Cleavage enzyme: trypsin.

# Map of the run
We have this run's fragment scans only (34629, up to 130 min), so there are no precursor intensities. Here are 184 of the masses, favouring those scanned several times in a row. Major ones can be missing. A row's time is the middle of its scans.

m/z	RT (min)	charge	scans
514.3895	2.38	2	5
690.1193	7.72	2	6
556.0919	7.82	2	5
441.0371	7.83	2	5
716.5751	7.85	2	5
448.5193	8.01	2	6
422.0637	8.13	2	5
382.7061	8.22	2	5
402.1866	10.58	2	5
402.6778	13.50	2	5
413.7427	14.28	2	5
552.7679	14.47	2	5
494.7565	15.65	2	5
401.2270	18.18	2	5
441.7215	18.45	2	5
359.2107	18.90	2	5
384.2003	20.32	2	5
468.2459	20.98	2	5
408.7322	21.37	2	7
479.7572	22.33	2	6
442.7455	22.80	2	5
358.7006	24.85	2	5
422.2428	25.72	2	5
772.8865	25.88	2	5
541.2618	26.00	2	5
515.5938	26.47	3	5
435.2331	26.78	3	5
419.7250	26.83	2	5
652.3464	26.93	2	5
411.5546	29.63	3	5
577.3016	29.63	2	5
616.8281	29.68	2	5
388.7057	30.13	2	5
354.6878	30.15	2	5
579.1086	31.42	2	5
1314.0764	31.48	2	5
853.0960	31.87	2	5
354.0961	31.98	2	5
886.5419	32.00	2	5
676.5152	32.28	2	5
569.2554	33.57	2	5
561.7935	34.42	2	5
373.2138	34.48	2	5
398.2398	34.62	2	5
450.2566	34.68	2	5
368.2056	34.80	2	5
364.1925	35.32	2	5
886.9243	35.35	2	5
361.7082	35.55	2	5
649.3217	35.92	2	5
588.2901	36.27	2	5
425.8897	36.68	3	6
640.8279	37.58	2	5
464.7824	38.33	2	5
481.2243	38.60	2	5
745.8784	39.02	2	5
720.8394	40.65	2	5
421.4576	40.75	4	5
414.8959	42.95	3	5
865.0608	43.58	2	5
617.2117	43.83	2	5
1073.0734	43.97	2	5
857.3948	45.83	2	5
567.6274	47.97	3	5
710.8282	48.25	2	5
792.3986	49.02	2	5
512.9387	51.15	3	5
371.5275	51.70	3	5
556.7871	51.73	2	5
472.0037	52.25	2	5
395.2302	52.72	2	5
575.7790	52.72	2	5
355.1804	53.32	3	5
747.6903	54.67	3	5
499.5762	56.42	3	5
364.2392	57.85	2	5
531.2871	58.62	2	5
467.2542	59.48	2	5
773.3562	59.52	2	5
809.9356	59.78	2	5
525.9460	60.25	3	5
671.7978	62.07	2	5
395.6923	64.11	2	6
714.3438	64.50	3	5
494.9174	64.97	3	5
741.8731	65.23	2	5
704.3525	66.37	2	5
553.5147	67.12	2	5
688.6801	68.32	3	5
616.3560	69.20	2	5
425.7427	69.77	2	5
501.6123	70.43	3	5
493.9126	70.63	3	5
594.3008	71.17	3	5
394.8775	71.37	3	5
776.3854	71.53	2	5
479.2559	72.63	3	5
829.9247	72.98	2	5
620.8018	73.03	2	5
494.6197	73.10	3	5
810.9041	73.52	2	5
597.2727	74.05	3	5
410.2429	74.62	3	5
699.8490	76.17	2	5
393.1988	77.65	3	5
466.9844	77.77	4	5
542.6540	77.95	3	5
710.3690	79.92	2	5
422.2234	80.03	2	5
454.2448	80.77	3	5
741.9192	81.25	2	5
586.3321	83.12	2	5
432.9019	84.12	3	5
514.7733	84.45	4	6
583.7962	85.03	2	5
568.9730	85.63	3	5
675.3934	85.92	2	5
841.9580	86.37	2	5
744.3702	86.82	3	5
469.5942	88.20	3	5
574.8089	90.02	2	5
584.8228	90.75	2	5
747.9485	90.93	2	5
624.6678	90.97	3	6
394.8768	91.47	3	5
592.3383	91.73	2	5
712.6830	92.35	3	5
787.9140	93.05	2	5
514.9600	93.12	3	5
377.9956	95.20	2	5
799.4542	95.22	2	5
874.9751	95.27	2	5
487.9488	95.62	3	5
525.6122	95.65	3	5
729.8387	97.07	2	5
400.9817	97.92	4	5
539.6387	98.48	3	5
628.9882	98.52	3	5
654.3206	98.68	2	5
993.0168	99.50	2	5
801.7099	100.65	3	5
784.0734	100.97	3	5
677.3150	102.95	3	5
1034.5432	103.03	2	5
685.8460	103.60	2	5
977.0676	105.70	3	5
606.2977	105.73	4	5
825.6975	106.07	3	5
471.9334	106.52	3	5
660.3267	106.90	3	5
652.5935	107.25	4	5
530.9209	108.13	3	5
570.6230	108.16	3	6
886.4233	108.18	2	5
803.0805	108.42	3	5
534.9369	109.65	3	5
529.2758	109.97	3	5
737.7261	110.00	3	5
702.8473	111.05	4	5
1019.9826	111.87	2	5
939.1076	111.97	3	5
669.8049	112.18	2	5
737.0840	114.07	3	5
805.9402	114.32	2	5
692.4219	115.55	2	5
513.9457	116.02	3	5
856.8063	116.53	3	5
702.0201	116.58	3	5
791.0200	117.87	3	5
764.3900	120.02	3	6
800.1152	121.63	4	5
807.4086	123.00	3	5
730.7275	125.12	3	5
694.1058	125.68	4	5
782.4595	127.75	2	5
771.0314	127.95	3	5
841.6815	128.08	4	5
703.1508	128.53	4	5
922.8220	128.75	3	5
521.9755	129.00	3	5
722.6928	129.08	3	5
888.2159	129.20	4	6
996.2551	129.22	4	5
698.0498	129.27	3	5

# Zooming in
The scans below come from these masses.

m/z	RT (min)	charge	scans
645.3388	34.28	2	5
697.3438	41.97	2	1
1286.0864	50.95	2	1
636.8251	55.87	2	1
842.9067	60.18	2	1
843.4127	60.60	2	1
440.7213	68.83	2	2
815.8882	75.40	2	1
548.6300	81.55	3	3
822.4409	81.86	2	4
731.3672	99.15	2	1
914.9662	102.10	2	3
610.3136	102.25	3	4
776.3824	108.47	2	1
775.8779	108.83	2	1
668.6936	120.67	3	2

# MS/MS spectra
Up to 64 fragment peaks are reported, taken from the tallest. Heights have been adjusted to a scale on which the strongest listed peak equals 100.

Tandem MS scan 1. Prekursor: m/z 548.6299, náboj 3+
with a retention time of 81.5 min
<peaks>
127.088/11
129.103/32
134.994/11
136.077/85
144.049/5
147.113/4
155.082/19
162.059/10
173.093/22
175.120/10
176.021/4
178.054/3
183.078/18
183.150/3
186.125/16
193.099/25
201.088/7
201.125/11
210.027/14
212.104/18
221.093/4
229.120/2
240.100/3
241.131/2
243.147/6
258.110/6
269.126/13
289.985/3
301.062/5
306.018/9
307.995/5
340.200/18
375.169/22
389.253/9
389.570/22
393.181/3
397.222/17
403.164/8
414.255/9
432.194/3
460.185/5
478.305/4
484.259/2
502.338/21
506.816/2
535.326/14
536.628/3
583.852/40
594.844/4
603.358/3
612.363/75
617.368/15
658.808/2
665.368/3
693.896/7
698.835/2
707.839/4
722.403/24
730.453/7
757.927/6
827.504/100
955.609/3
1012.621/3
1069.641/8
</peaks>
Annotated peaks: y1 +R = 175.120, y3 +TI = 389.253, y4 +I = 502.338, y5 +D = 617.368, y6 +L = 730.453, y7 +P = 827.504, y7++ = 414.255, y8 +K = 955.609, y8++ = 478.305, y9 +G = 1012.621, y9++ = 506.816, y10 +G = 1069.641, y10++ = 535.326, y11++ +P = 583.852, y12++ +G = 612.363, y13++ +Y = 693.896, y14++ +G = 722.403, y15++ +A = 757.927, b2 +EA = 201.088, b3 +G = 258.110, y3-H2O++ = 186.125, y12-H2O++ = 603.358, b2-H2O = 183.078, b3-H2O = 240.100, b4-H2O = 403.164, b5-H2O = 460.185, a2 = 173.093, int(GP-CO) = 127.088, int(GP) = 155.082, int(GY-CO) = 193.099, int(LD-CO) = 201.125, int(GPG) = 212.104, int(GY) = 221.093, int(LD) = 229.120, int(GGK) = 243.147, int(GPGG) = 269.126, int(PGGK) = 340.200, int(GYGP) = 375.169, immonium Y = 136.077
Suggested sequence: EAGYGPGGKPLDITIR
Estimated confidence: 99%

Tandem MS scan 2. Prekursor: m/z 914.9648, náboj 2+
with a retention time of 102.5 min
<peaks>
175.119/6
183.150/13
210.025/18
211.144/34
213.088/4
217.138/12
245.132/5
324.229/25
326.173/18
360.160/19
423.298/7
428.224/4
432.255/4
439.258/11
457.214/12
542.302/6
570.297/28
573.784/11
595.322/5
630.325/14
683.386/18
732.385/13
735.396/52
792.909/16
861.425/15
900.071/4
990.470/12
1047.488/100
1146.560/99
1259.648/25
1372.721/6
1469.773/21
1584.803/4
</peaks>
Annotated peaks: y1 +R = 175.119, y4 +SVA = 432.255, y5 +Y = 595.322, y6 +H = 732.385, y7 +E = 861.425, y8 +E = 990.470, y9 +G = 1047.488, y10 +V = 1146.560, y10++ = 573.784, y11 +I = 1259.648, y11++ = 630.325, y12 +L = 1372.721, y13 +P = 1469.773, y13++ = 735.396, y14 +D = 1584.803, y14++ = 792.909, b2 +ML = 245.132, b3 +D = 360.160, b4 +P = 457.214, b5 +L = 570.297, b6 +I = 683.386, a2 = 217.138, a5 = 542.302, int(PL-CO) = 183.150, int(PL) = 211.144, int(DP) = 213.088, int(PLI) = 324.229, int(LDP) = 326.173, int(PLIV) = 423.298, int(LDPL) = 439.258
Suggested sequence: MLDPLIVGEEHYSVAR
Estimated confidence: 99%

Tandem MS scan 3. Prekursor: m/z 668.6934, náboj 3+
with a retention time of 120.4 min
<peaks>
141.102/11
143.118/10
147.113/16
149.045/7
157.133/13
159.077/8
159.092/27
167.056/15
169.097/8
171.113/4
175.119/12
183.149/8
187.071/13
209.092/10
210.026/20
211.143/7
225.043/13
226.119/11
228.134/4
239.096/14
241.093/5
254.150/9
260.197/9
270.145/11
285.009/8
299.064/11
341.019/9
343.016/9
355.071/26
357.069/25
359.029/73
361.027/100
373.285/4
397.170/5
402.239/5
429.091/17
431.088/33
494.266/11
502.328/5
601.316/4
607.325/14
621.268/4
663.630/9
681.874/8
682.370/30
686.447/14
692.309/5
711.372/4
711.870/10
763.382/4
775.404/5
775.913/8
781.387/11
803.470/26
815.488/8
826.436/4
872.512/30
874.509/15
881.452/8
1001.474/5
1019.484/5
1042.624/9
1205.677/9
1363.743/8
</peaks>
Annotated peaks: y1 +K = 147.113, y2 +L = 260.197, y3 +L = 373.285, y4 +E = 502.328, y6 +AL = 686.447, y7 +E = 815.488, y8 +G = 872.512, y10 +GL = 1042.624, y11 +Y = 1205.677, b2 +EG = 187.071, b10 = 1019.484, b4-H2O = 397.170, b8-H2O = 781.387, b10-H2O = 1001.474, a2 = 159.077
Suggested sequence: EGIDANKAYGLGEALELLK
Estimated confidence: 99%

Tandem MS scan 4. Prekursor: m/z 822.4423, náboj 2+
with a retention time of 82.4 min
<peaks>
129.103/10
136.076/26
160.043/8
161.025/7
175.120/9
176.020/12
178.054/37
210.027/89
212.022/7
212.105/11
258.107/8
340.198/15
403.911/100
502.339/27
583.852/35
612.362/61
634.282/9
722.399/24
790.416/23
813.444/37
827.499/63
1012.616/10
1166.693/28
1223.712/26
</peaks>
Same neutral mass as scan 1, in a different charge state. Recurring here: that scan's b3, y1, y4, y7, y9, y11++, y12++ and y14++.
Annotated peaks: y1 +R = 175.120, y4 +ITI = 502.339, y7 +PLD = 827.499, y9 +GK = 1012.616, y11 +PG = 1166.693, y11++ = 583.852, y12 +G = 1223.712, y12++ = 612.362, y14++ +GY = 722.399, b3 +EAG = 258.107, prec-H2O++ = 813.444, int(GPG) = 212.105, int(PGGK) = 340.198, immonium Y = 136.076
Suggested sequence: EAGYGPGGKPLDITIR
Estimated confidence: 99%

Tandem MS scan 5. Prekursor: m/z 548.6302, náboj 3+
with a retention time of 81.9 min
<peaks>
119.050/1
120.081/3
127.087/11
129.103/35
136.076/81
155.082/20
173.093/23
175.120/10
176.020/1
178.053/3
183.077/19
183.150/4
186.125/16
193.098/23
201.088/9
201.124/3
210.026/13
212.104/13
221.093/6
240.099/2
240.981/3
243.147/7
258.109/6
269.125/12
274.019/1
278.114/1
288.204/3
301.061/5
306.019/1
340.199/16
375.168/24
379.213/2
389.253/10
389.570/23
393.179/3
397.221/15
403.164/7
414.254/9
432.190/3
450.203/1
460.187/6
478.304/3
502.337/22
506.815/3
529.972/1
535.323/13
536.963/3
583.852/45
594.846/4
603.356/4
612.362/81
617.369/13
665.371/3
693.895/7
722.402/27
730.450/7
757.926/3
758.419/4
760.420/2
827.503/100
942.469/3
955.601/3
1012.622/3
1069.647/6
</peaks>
Same precursor as scan 1 and at about the same time. The peaks in common include scan 1's y9++, y10, y10++, y11++, y12++, y13++, y14++ and y15++.
Annotated peaks: y1 +R = 175.120, y2 +I = 288.204, y3 +T = 389.253, y4 +I = 502.337, y5 +D = 617.369, y6 +L = 730.450, y7 +P = 827.503, y7++ = 414.254, y8 +K = 955.601, y8++ = 478.304, y9 +G = 1012.622, y9++ = 506.815, y10 +G = 1069.647, y10++ = 535.323, y11++ +P = 583.852, y12++ +G = 612.362, y13++ +Y = 693.895, y14++ +G = 722.402, y15++ +A = 757.926, b2 +EA = 201.088, b3 +G = 258.109, y3-H2O++ = 186.125, y12-H2O++ = 603.356, b2-H2O = 183.077, b3-H2O = 240.099, b4-H2O = 403.164, b5-H2O = 460.187, a2 = 173.093, int(GP-CO) = 127.087, int(GP) = 155.082, int(GY-CO) = 193.098, int(GPG) = 212.104, int(GY) = 221.093, int(GGK) = 243.147, int(GPGG) = 269.125, int(GYG) = 278.114, int(PGGK) = 340.199, int(GYGP) = 375.168, immonium Y = 136.076
Suggested sequence: EAGYGPGGKPLDITIR
Estimated confidence: 99%

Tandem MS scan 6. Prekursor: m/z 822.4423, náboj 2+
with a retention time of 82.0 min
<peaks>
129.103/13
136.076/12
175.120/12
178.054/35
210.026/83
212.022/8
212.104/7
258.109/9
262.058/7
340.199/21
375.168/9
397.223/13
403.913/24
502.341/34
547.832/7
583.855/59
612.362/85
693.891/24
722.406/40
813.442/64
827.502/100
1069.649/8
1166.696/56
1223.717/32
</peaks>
The same precursor as scan 4 and at about the same time. Recurring here: that scan's y1, y4, y7, y11, y11++, y12, y12++ and y14++.
Annotated peaks: y1 +R = 175.120, y4 +ITI = 502.341, y7 +PLD = 827.502, y10 +GGK = 1069.649, y11 +P = 1166.696, y11++ = 583.855, y12 +G = 1223.717, y12++ = 612.362, y13++ +Y = 693.891, y14++ +G = 722.406, b3 +EAG = 258.109, prec-H2O++ = 813.442, int(GPG) = 212.104, int(PGGK) = 340.199, int(GYGP) = 375.168, immonium Y = 136.076
Suggested sequence: EAGYGPGGKPLDITIR
Estimated confidence: 99%

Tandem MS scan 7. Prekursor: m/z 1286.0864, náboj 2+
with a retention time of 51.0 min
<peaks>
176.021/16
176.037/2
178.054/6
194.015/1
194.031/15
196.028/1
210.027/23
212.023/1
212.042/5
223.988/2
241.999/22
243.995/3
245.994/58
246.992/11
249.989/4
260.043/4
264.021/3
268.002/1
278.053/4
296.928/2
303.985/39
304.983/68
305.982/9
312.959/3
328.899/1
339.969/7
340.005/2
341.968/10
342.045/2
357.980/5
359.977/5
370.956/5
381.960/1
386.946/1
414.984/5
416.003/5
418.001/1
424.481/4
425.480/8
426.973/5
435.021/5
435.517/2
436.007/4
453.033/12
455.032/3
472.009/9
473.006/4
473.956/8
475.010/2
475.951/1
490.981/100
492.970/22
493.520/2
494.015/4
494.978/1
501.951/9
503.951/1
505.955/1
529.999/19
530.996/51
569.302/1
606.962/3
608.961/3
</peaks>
Annotated peaks: no assignments
Suggested sequence: unassigned

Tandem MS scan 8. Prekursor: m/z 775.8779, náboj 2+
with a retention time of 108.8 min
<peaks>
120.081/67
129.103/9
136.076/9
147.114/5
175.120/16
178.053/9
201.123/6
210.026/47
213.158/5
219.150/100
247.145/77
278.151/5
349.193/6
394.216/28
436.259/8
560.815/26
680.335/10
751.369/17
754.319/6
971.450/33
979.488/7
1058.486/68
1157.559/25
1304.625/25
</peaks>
Annotated peaks: y1 +K = 147.114, y4 +AFA = 436.259, y6 +ED = 680.335, y7 +A = 751.369, y9 +GY = 971.450, y10 +S = 1058.486, y11 +V = 1157.559, y12 +F = 1304.625, b2 +FV = 247.145, b3 +F = 394.216, y1-H2O = 129.103, y2-NH3 = 201.123, a2 = 219.150, immonium F = 120.081, immonium Y = 136.076
Suggested sequence: FVFVSGYAEDAFAK
Estimated confidence: 99%

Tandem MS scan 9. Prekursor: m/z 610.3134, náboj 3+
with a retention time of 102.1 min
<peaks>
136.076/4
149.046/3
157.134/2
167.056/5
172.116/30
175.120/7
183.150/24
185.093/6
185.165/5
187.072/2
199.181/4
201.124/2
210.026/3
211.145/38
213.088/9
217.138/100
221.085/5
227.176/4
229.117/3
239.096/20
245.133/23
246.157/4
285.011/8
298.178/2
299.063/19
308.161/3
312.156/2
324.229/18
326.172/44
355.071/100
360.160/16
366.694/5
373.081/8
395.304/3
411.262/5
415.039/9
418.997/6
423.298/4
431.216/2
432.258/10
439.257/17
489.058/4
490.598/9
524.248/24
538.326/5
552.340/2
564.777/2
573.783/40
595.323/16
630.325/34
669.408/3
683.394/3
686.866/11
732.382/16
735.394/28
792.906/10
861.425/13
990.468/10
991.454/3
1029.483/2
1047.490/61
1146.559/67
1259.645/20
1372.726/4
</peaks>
The same neutral mass as scan 2, in a different charge state and at about the same time. Recurring here: that scan's y9, y10, y10++, y11, y11++, y12, y13++ and y14++.
Annotated peaks: y1 +R = 175.120, y2 +A = 246.157, y4 +SV = 432.258, y5 +Y = 595.323, y6 +H = 732.382, y6++ = 366.694, y7 +E = 861.425, y7++ = 431.216, y8 +E = 990.468, y9 +G = 1047.490, y9++ = 524.248, y10 +V = 1146.559, y10++ = 573.783, y11 +I = 1259.645, y11++ = 630.325, y12 +L = 1372.726, y12++ = 686.866, y13++ +P = 735.394, y13+++ = 490.598, y14++ +D = 792.906, b2 +ML = 245.133, b3 +D = 360.160, y9-H2O = 1029.483, y10-H2O++ = 564.777, a2 = 217.138, int(PL-CO) = 183.150, int(DP-CO) = 185.093, int(GE) = 187.072, int(LI-CO) = 199.181, int(LD-CO) = 201.124, int(PL) = 211.145, int(DP) = 213.088, int(LI) = 227.176, int(LD) = 229.117, int(PLI) = 324.229, int(LDP) = 326.172, int(PLIV) = 423.298, int(LDPL) = 439.257, immonium Y = 136.076
Suggested sequence: MLDPLIVGEEHYSVAR
Estimated confidence: 99%

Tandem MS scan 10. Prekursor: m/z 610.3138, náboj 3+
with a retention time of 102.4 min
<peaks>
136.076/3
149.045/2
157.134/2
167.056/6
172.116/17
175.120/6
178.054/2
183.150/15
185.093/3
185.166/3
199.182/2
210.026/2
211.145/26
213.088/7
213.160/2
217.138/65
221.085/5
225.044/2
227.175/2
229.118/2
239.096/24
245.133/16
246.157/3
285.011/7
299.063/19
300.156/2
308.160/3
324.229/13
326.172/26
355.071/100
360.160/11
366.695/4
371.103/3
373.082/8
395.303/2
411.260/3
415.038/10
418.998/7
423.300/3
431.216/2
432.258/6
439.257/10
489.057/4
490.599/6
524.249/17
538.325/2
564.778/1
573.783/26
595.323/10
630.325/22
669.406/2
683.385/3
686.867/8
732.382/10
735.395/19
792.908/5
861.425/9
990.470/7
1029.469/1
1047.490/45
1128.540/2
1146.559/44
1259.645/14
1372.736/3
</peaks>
Same precursor as scan 9 and at about the same time. The peaks in common include that scan's y10++, y11, y11++, y12, y12++, y13++, y13+++ and y14++.
Annotated peaks: y1 +R = 175.120, y2 +A = 246.157, y4 +SV = 432.258, y5 +Y = 595.323, y6 +H = 732.382, y6++ = 366.695, y7 +E = 861.425, y7++ = 431.216, y8 +E = 990.470, y9 +G = 1047.490, y9++ = 524.249, y10 +V = 1146.559, y10++ = 573.783, y11 +I = 1259.645, y11++ = 630.325, y12 +L = 1372.736, y12++ = 686.867, y13++ +P = 735.395, y13+++ = 490.599, y14++ +D = 792.908, b2 +ML = 245.133, b3 +D = 360.160, b6 +PLI = 683.385, y10-H2O = 1128.540, y10-H2O++ = 564.778, a2 = 217.138, int(PL-CO) = 183.150, int(DP-CO) = 185.093, int(IV-CO) = 185.166, int(LI-CO) = 199.182, int(PL) = 211.145, int(DP) = 213.088, int(IV) = 213.160, int(LI) = 227.175, int(LD) = 229.118, int(PLI) = 324.229, int(LDP) = 326.172, int(PLIV) = 423.300, int(LDPL) = 439.257, immonium Y = 136.076
Suggested sequence: MLDPLIVGEEHYSVAR
Estimated confidence: 99%

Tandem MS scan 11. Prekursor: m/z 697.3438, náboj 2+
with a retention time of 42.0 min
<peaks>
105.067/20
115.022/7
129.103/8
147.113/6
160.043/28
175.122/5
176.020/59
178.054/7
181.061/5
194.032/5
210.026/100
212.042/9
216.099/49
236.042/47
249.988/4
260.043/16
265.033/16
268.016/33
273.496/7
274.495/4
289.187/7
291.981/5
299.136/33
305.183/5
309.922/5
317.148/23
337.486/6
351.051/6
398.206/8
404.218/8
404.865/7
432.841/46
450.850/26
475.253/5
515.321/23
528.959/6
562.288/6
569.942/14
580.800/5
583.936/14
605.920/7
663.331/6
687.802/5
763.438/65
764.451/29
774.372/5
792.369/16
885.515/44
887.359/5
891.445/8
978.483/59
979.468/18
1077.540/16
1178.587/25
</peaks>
Annotated peaks: y1 +K = 147.113, y3 +AA = 289.187, y4 +D = 404.218, y5 +A = 475.253, y6 +S = 562.288, y7 +T = 663.331, y8 +E = 792.369, y9 +V = 891.445, y10 +S = 978.483, y11 +V = 1077.540, y12 +T = 1178.587, b2 +SQ = 216.099, b3 +T = 317.148, y1-H2O = 129.103, y8-H2O = 774.372, y12-H2O++ = 580.800, b3-H2O = 299.136, b4-H2O = 398.206
Suggested sequence: SQTVSVETSADAAK
Estimated confidence: 99%

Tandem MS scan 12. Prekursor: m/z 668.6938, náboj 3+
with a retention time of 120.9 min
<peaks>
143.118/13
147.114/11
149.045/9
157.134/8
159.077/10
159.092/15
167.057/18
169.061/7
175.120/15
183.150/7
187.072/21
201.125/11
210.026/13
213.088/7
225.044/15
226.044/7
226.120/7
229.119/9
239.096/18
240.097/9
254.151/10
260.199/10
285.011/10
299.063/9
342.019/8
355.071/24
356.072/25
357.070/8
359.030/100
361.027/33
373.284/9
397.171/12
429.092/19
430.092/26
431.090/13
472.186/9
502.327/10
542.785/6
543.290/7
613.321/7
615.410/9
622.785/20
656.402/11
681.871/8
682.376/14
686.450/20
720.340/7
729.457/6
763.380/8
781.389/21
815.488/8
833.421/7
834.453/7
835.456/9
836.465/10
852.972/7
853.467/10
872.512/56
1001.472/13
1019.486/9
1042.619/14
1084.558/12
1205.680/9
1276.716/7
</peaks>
Same precursor as scan 3. Shared peaks include scan 3's y2, y3, y4, y6, y7, y8, y10 and y11.
Annotated peaks: y1 +K = 147.114, y2 +L = 260.199, y3 +L = 373.284, y4 +E = 502.327, y5 +L = 615.410, y6 +A = 686.450, y7 +E = 815.488, y8 +G = 872.512, y10 +GL = 1042.619, y11 +Y = 1205.680, y12 +A = 1276.716, y16++ = 852.972, b2 +EG = 187.072, b10 = 1019.486, b2-H2O = 169.061, b4-H2O = 397.171, b8-H2O = 781.389, b10-H2O = 1001.472, a2 = 159.077, y16++ iso1 = 853.467
Suggested sequence: EGIDANKAYGLGEALELLK
Estimated confidence: 99%

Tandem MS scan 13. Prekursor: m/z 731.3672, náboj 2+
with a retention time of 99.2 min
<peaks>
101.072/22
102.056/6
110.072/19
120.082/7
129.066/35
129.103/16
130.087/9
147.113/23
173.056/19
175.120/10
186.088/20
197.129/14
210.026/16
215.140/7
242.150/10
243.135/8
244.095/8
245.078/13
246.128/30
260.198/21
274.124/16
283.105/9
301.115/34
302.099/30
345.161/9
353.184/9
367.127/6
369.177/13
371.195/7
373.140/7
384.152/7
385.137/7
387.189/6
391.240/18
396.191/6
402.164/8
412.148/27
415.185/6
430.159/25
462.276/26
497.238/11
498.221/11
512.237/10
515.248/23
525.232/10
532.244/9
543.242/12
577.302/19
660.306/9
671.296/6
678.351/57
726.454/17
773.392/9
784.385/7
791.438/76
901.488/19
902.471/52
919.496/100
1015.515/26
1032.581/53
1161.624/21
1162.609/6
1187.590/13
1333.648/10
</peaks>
Annotated peaks: y1 +K = 147.113, y2 +L = 260.198, y3 +M = 391.240, y4 +A = 462.276, y5 +D = 577.302, y6 +T = 678.351, y7 +L = 791.438, y8 +Q = 919.496, y9 +I = 1032.581, y10 +E = 1161.624, b2 +GA = 129.066, b3 +G = 186.088, b4 +D = 301.115, b5 +E = 430.159, b6 +I = 543.242, b7 +Q = 671.296, b8 +L = 784.385, y1-H2O = 129.103, y1-NH3 = 130.087, y8-H2O = 901.488, y8-NH3 = 902.471, b4-H2O = 283.105, b5-H2O = 412.148, b6-H2O = 525.232, a2 = 101.072, a5 = 402.164, a6 = 515.248, int(GD) = 173.056, int(LT-H2O) = 197.129, int(LT) = 215.140, int(IQ) = 242.150, int(EI) = 243.135, int(AGD) = 244.095, int(DE) = 245.078, int(GDE) = 302.099, int(EIQ-H2O) = 353.184, int(EIQ) = 371.195, int(AGDE) = 373.140, int(GDEI) = 415.185, immonium E = 102.056
Suggested sequence: GAGDEIQLTDAMLK
Estimated confidence: 99%

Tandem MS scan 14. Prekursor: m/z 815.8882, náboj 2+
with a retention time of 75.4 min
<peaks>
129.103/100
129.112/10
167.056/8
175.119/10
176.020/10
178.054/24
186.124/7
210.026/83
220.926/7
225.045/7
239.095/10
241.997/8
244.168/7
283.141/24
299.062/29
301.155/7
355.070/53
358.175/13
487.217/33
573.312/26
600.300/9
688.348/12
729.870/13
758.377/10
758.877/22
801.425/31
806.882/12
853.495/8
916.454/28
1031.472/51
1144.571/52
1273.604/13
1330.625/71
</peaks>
Annotated peaks: y1 +R = 175.119, y5 = 573.312, y6 +D = 688.348, y7 +I = 801.425, y8 +D = 916.454, y9 +D = 1031.472, y10 +I = 1144.571, y11 +E = 1273.604, y12 +G = 1330.625, y13++ +K = 729.870, y14++ +G = 758.377, b3 +DGK = 301.155, b4 +G = 358.175, b5 +E = 487.217, b6 +I = 600.300, b3-H2O = 283.141, prec-H2O++ = 806.882, int(GK) = 186.124
Suggested sequence: DGKGEIDDIDNLGNR
Estimated confidence: 99%

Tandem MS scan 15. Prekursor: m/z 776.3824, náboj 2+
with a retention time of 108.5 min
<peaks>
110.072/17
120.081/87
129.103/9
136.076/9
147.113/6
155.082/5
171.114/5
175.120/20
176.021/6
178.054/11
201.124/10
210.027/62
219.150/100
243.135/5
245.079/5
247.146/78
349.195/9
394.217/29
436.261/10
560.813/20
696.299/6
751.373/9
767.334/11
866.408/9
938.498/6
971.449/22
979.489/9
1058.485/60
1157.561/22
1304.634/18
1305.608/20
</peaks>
Annotated peaks: y1 +K = 147.113, y4 +AFA = 436.261, y7 +AED = 751.373, y9 +GY = 971.449, y10 +S = 1058.485, y11 +V = 1157.561, y12 +F = 1304.634, b2 +FV = 247.146, b3 +F = 394.217, y1-H2O = 129.103, y2-NH3 = 201.124, a2 = 219.150, int(ED) = 245.079, immonium F = 120.081, immonium Y = 136.076
Suggested sequence: FVFVSGYAEDAFAK isolated at M+1
Estimated confidence: 99%

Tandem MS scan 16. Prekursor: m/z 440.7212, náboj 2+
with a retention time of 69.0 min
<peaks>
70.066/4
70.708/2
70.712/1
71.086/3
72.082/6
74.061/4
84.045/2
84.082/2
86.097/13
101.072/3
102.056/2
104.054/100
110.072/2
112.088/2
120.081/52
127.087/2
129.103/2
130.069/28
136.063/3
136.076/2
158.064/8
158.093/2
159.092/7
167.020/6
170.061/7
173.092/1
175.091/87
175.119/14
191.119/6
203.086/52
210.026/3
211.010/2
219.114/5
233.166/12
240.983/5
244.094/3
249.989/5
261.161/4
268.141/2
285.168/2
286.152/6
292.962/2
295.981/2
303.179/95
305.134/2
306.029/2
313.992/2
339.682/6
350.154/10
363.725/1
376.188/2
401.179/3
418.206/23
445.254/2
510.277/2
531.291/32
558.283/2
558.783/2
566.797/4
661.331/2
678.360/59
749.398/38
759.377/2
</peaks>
Annotated peaks: y1 +R = 175.119, y2 +Q = 303.179, y3 +D = 418.206, y4 +L = 531.291, y5 +F = 678.360, y5++ = 339.682, y6 +A = 749.398, b2 +MA = 203.086, b3 +F = 350.154, y1-NH3 = 158.093, y2-H2O = 285.168, y2-NH3 = 286.152, y3-NH3 = 401.179, y5-NH3 = 661.331, a2 = 175.091, int(AF-CO) = 191.119, int(AF) = 219.114, int(FL-CO) = 233.166, int(DQ) = 244.094, int(FL) = 261.161, int(FLD) = 376.188, immonium Q-NH3 = 84.045, immonium L/I = 86.097, immonium Q = 101.072, immonium M = 104.054, immonium R-NH3 = 112.088, immonium F = 120.081
Suggested sequence: MAFLDQR
Estimated confidence: 99%

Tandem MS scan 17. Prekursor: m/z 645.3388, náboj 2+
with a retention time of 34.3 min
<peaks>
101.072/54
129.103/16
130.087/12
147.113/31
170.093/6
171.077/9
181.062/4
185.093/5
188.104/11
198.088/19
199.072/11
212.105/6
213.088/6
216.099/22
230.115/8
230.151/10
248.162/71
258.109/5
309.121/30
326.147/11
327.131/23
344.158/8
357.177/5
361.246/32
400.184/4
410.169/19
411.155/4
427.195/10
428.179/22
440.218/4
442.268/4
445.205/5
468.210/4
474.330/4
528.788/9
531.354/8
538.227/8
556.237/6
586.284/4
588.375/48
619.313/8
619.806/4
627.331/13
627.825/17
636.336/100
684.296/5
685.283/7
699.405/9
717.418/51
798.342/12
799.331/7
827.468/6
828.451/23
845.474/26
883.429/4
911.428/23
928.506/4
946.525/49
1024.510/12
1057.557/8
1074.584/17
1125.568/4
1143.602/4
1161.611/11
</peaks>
Annotated peaks: y1 +K = 147.113, y2 +T = 248.162, y3 +I = 361.246, y4 +I = 474.330, y5 +G = 531.354, y6 +G = 588.375, y7 +E = 717.418, y8 +Q = 845.474, y9 +T = 946.525, y10 +Q = 1074.584, y11 +S = 1161.611, b2 +QS = 216.099, b3 +Q = 344.158, b4 +T = 445.205, y1-H2O = 129.103, y1-NH3 = 130.087, y2-H2O = 230.151, y7-H2O = 699.405, y8-H2O = 827.468, y8-NH3 = 828.451, y9-H2O = 928.506, y10-NH3 = 1057.557, y10-H2O++ = 528.788, y11-H2O = 1143.602, b2-H2O = 198.088, b2-NH3 = 199.072, b3-H2O = 326.147, b3-NH3 = 327.131, b4-H2O = 427.195, b4-NH3 = 428.179, b5-NH3 = 556.237, b6-H2O = 684.296, b6-NH3 = 685.283, b8-H2O = 798.342, b8-NH3 = 799.331, b9-H2O = 911.428, b10-H2O = 1024.510, b11-H2O = 1125.568, a1 = 101.072, a2 = 188.104, prec-H2O++ = 636.336, int(QT-H2O) = 212.105, int(QT) = 230.115, int(QE) = 258.109, int(EGGI) = 357.177
Suggested sequence: QSQTQEGGIITK
Estimated confidence: 99%

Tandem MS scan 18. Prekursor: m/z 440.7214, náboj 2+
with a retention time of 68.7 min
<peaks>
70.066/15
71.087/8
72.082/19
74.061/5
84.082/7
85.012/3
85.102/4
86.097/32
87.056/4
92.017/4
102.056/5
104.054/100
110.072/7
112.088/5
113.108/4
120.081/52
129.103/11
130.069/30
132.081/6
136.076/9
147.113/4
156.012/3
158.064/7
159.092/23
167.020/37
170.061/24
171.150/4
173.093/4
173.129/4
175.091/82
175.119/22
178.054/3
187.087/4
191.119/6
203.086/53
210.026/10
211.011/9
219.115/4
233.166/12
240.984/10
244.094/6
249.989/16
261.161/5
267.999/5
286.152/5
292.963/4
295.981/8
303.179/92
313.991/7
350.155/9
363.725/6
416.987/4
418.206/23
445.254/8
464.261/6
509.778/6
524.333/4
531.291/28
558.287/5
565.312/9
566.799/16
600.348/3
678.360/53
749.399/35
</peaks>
Same precursor as scan 16 and at about the same time. Recurring here: that scan's b2, b3, y1, y2, y3, y4, y5 and y6.
Annotated peaks: y1 +R = 175.119, y2 +Q = 303.179, y3 +D = 418.206, y4 +L = 531.291, y5 +F = 678.360, y6 +A = 749.399, b2 +MA = 203.086, b3 +F = 350.155, y2-NH3 = 286.152, a2 = 175.091, int(AF-CO) = 191.119, int(AF) = 219.115, int(FL-CO) = 233.166, int(DQ) = 244.094, int(FL) = 261.161, immonium L/I = 86.097, immonium M = 104.054, immonium R-NH3 = 112.088, immonium F = 120.081
Suggested sequence: MAFLDQR
Estimated confidence: 99%

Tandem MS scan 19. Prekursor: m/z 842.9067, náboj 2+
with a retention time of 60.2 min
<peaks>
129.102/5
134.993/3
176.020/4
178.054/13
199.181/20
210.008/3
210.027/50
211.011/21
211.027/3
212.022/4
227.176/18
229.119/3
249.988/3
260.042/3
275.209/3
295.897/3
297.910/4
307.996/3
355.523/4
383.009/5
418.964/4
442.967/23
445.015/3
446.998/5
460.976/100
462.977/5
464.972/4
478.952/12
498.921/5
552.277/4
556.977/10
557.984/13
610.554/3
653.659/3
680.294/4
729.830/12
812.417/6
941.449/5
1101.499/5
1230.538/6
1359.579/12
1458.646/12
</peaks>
Annotated peaks: y2 +KK = 275.209, y7 = 812.417, y9 +C(cam)E = 1101.499, y10 +E = 1230.538, y11 +E = 1359.579, y11++ = 680.294, y12 +V = 1458.646, y12++ = 729.830, b2 +LI = 227.176, y1-H2O = 129.102, a2 = 199.181
Suggested sequence: LIVEEC(cam)ETGYDTKK
Estimated confidence: 99%

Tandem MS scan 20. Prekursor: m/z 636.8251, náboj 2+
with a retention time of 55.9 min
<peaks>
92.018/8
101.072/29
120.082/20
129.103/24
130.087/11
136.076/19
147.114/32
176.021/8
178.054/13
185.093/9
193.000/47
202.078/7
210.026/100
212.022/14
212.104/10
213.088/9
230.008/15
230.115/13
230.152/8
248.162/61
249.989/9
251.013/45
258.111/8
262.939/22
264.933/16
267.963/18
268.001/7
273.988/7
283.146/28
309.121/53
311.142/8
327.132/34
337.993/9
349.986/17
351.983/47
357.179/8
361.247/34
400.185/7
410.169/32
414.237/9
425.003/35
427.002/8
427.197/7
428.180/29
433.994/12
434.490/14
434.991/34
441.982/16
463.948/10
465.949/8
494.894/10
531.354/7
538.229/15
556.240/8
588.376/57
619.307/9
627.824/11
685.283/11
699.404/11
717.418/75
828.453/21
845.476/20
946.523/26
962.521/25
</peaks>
Relative to scan 17, the neutral mass is about 17.03 Da lighter. Recurring here: scan 17's y1, y2, y3, y5, y6, y7, y8 and y9. Shifted by that mass: scan 17's b3 to 327.132, b4 to 428.180.
Annotated peaks: y1 +K = 147.114, y2 +T = 248.162, y3 +I = 361.247, y5 +GI = 531.354, y6 +G = 588.376, y7 +E = 717.418, y8 +Q = 845.476, y9 +T = 946.523, b3 +(pyro)-QSQ = 327.132, b4 +T = 428.180, b5 +Q = 556.240, b6 +E = 685.283, y1-H2O = 129.103, y1-NH3 = 130.087, y2-H2O = 230.152, y7-H2O = 699.404, y8-NH3 = 828.453, y8-H2O++ = 414.237, b3-H2O = 309.121, b4-H2O = 410.169, b5-H2O = 538.229, a4 = 400.185, prec-H2O++ = 627.824, int(QT-H2O) = 212.104, int(QT) = 230.115, int(QE) = 258.111, int(EGGI) = 357.179, immonium Q = 101.072
Suggested sequence: (pyro)-QSQTQEGGIITK
Estimated confidence: 99%

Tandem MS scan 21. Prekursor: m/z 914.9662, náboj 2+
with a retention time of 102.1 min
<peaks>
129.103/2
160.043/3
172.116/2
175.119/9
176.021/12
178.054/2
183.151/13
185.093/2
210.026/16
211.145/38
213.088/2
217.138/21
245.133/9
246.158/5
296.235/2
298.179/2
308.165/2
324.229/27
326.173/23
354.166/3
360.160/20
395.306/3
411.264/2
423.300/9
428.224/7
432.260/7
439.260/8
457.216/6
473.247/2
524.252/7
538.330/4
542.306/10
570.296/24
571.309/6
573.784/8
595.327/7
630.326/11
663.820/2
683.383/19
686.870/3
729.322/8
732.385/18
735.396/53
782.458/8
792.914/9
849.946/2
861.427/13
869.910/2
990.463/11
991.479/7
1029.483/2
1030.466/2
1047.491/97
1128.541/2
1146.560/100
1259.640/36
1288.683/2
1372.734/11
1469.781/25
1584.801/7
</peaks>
Same neutral mass as scan 9, at another charge and at about the same time. Recurring here: scan 9's y10, y10++, y11, y11++, y12, y12++, y13++ and y14++.
Annotated peaks: y1 +R = 175.119, y2 +A = 246.158, y4 +SV = 432.260, y5 +Y = 595.327, y6 +H = 732.385, y7 +E = 861.427, y8 +E = 990.463, y9 +G = 1047.491, y9++ = 524.252, y10 +V = 1146.560, y10++ = 573.784, y11 +I = 1259.640, y11++ = 630.326, y12 +L = 1372.734, y12++ = 686.870, y13 +P = 1469.781, y13++ = 735.396, y14 +D = 1584.801, y14++ = 792.914, b2 +ML = 245.133, b3 +D = 360.160, b4 +P = 457.216, b5 +L = 570.296, b6 +I = 683.383, b7 +V = 782.458, y9-H2O = 1029.483, y9-NH3 = 1030.466, y10-H2O = 1128.541, a2 = 217.138, a5 = 542.306, int(PL-CO) = 183.151, int(DP-CO) = 185.093, int(PL) = 211.145, int(DP) = 213.088, int(PLI) = 324.229, int(LDP) = 326.173, int(PLIV) = 423.300, int(LDPL) = 439.260
Suggested sequence: MLDPLIVGEEHYSVAR
Estimated confidence: 99%

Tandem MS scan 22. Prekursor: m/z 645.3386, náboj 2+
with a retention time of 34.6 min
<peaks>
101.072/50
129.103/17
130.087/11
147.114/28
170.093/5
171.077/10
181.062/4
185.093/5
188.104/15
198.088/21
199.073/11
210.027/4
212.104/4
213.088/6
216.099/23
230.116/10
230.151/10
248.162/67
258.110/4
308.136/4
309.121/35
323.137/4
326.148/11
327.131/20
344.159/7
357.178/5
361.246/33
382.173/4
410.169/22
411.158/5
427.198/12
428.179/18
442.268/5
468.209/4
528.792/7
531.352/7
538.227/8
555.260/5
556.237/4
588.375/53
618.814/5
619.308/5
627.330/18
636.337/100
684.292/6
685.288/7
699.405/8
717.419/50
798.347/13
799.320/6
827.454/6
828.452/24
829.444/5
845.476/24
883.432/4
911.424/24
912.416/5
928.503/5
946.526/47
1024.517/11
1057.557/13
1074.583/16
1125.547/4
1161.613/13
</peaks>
Same precursor as scan 17 and at about the same time. Recurring here: that scan's y3, y5, y6, y7, y8, y9, y10 and y11.
Annotated peaks: y1 +K = 147.114, y2 +T = 248.162, y3 +I = 361.246, y5 +GI = 531.352, y6 +G = 588.375, y7 +E = 717.419, y8 +Q = 845.476, y9 +T = 946.526, y10 +Q = 1074.583, y11 +S = 1161.613, b2 +QS = 216.099, b3 +Q = 344.159, y1-H2O = 129.103, y1-NH3 = 130.087, y2-H2O = 230.151, y7-H2O = 699.405, y8-NH3 = 828.452, y10-NH3 = 1057.557, y10-H2O++ = 528.792, b2-H2O = 198.088, b2-NH3 = 199.073, b3-H2O = 326.148, b3-NH3 = 327.131, b4-H2O = 427.198, b4-NH3 = 428.179, b5-H2O = 555.260, b5-NH3 = 556.237, b6-H2O = 684.292, b6-NH3 = 685.288, b8-H2O = 798.347, b8-NH3 = 799.320, b9-H2O = 911.424, b9-NH3 = 912.416, b10-H2O = 1024.517, a1 = 101.072, a2 = 188.104, prec-H2O++ = 636.337, int(QT-H2O) = 212.104, int(QT) = 230.116, int(QE) = 258.110, int(EGGI) = 357.178
Suggested sequence: QSQTQEGGIITK
Estimated confidence: 99%

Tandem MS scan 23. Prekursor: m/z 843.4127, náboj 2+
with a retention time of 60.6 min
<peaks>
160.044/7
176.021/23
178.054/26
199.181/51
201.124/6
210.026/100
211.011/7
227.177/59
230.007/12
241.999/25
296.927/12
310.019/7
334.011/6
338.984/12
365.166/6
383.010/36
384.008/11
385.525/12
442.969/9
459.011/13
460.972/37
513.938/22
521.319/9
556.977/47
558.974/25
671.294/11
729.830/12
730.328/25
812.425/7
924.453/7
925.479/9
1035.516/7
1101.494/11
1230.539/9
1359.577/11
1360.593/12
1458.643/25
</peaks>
Annotated peaks: y7 = 812.425, y9 +C(cam)E = 1101.494, y10 +E = 1230.539, y11 +E = 1359.577, y12 +V = 1458.643, y12++ = 729.830, b2 +LI = 227.177, y11-H2O++ = 671.294, a2 = 199.181, y12++ iso1 = 730.328
Suggested sequence: LIVEEC(cam)ETGYDTKK isolated at M+1
Estimated confidence: 85%
Runners-up: another sequence or form 15%

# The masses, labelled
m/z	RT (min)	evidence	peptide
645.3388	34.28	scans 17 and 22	QSQTQEGGIITK
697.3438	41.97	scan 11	SQTVSVETSADAAK
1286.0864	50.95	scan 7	unlabelled
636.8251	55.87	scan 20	(pyro)-QSQTQEGGIITK
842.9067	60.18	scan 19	LIVEEC(cam)ETGYDTKK
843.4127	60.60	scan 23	LIVEEC(cam)ETGYDTKK isolated at M+1
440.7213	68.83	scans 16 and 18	MAFLDQR
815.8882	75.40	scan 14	DGKGEIDDIDNLGNR
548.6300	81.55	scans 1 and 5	EAGYGPGGKPLDITIR
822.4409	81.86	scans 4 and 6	EAGYGPGGKPLDITIR
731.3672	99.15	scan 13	GAGDEIQLTDAMLK
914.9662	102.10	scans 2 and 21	MLDPLIVGEEHYSVAR
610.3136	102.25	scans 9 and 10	MLDPLIVGEEHYSVAR
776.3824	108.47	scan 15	FVFVSGYAEDAFAK isolated at M+1
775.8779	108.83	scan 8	FVFVSGYAEDAFAK
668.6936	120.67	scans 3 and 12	EGIDANKAYGLGEALELLK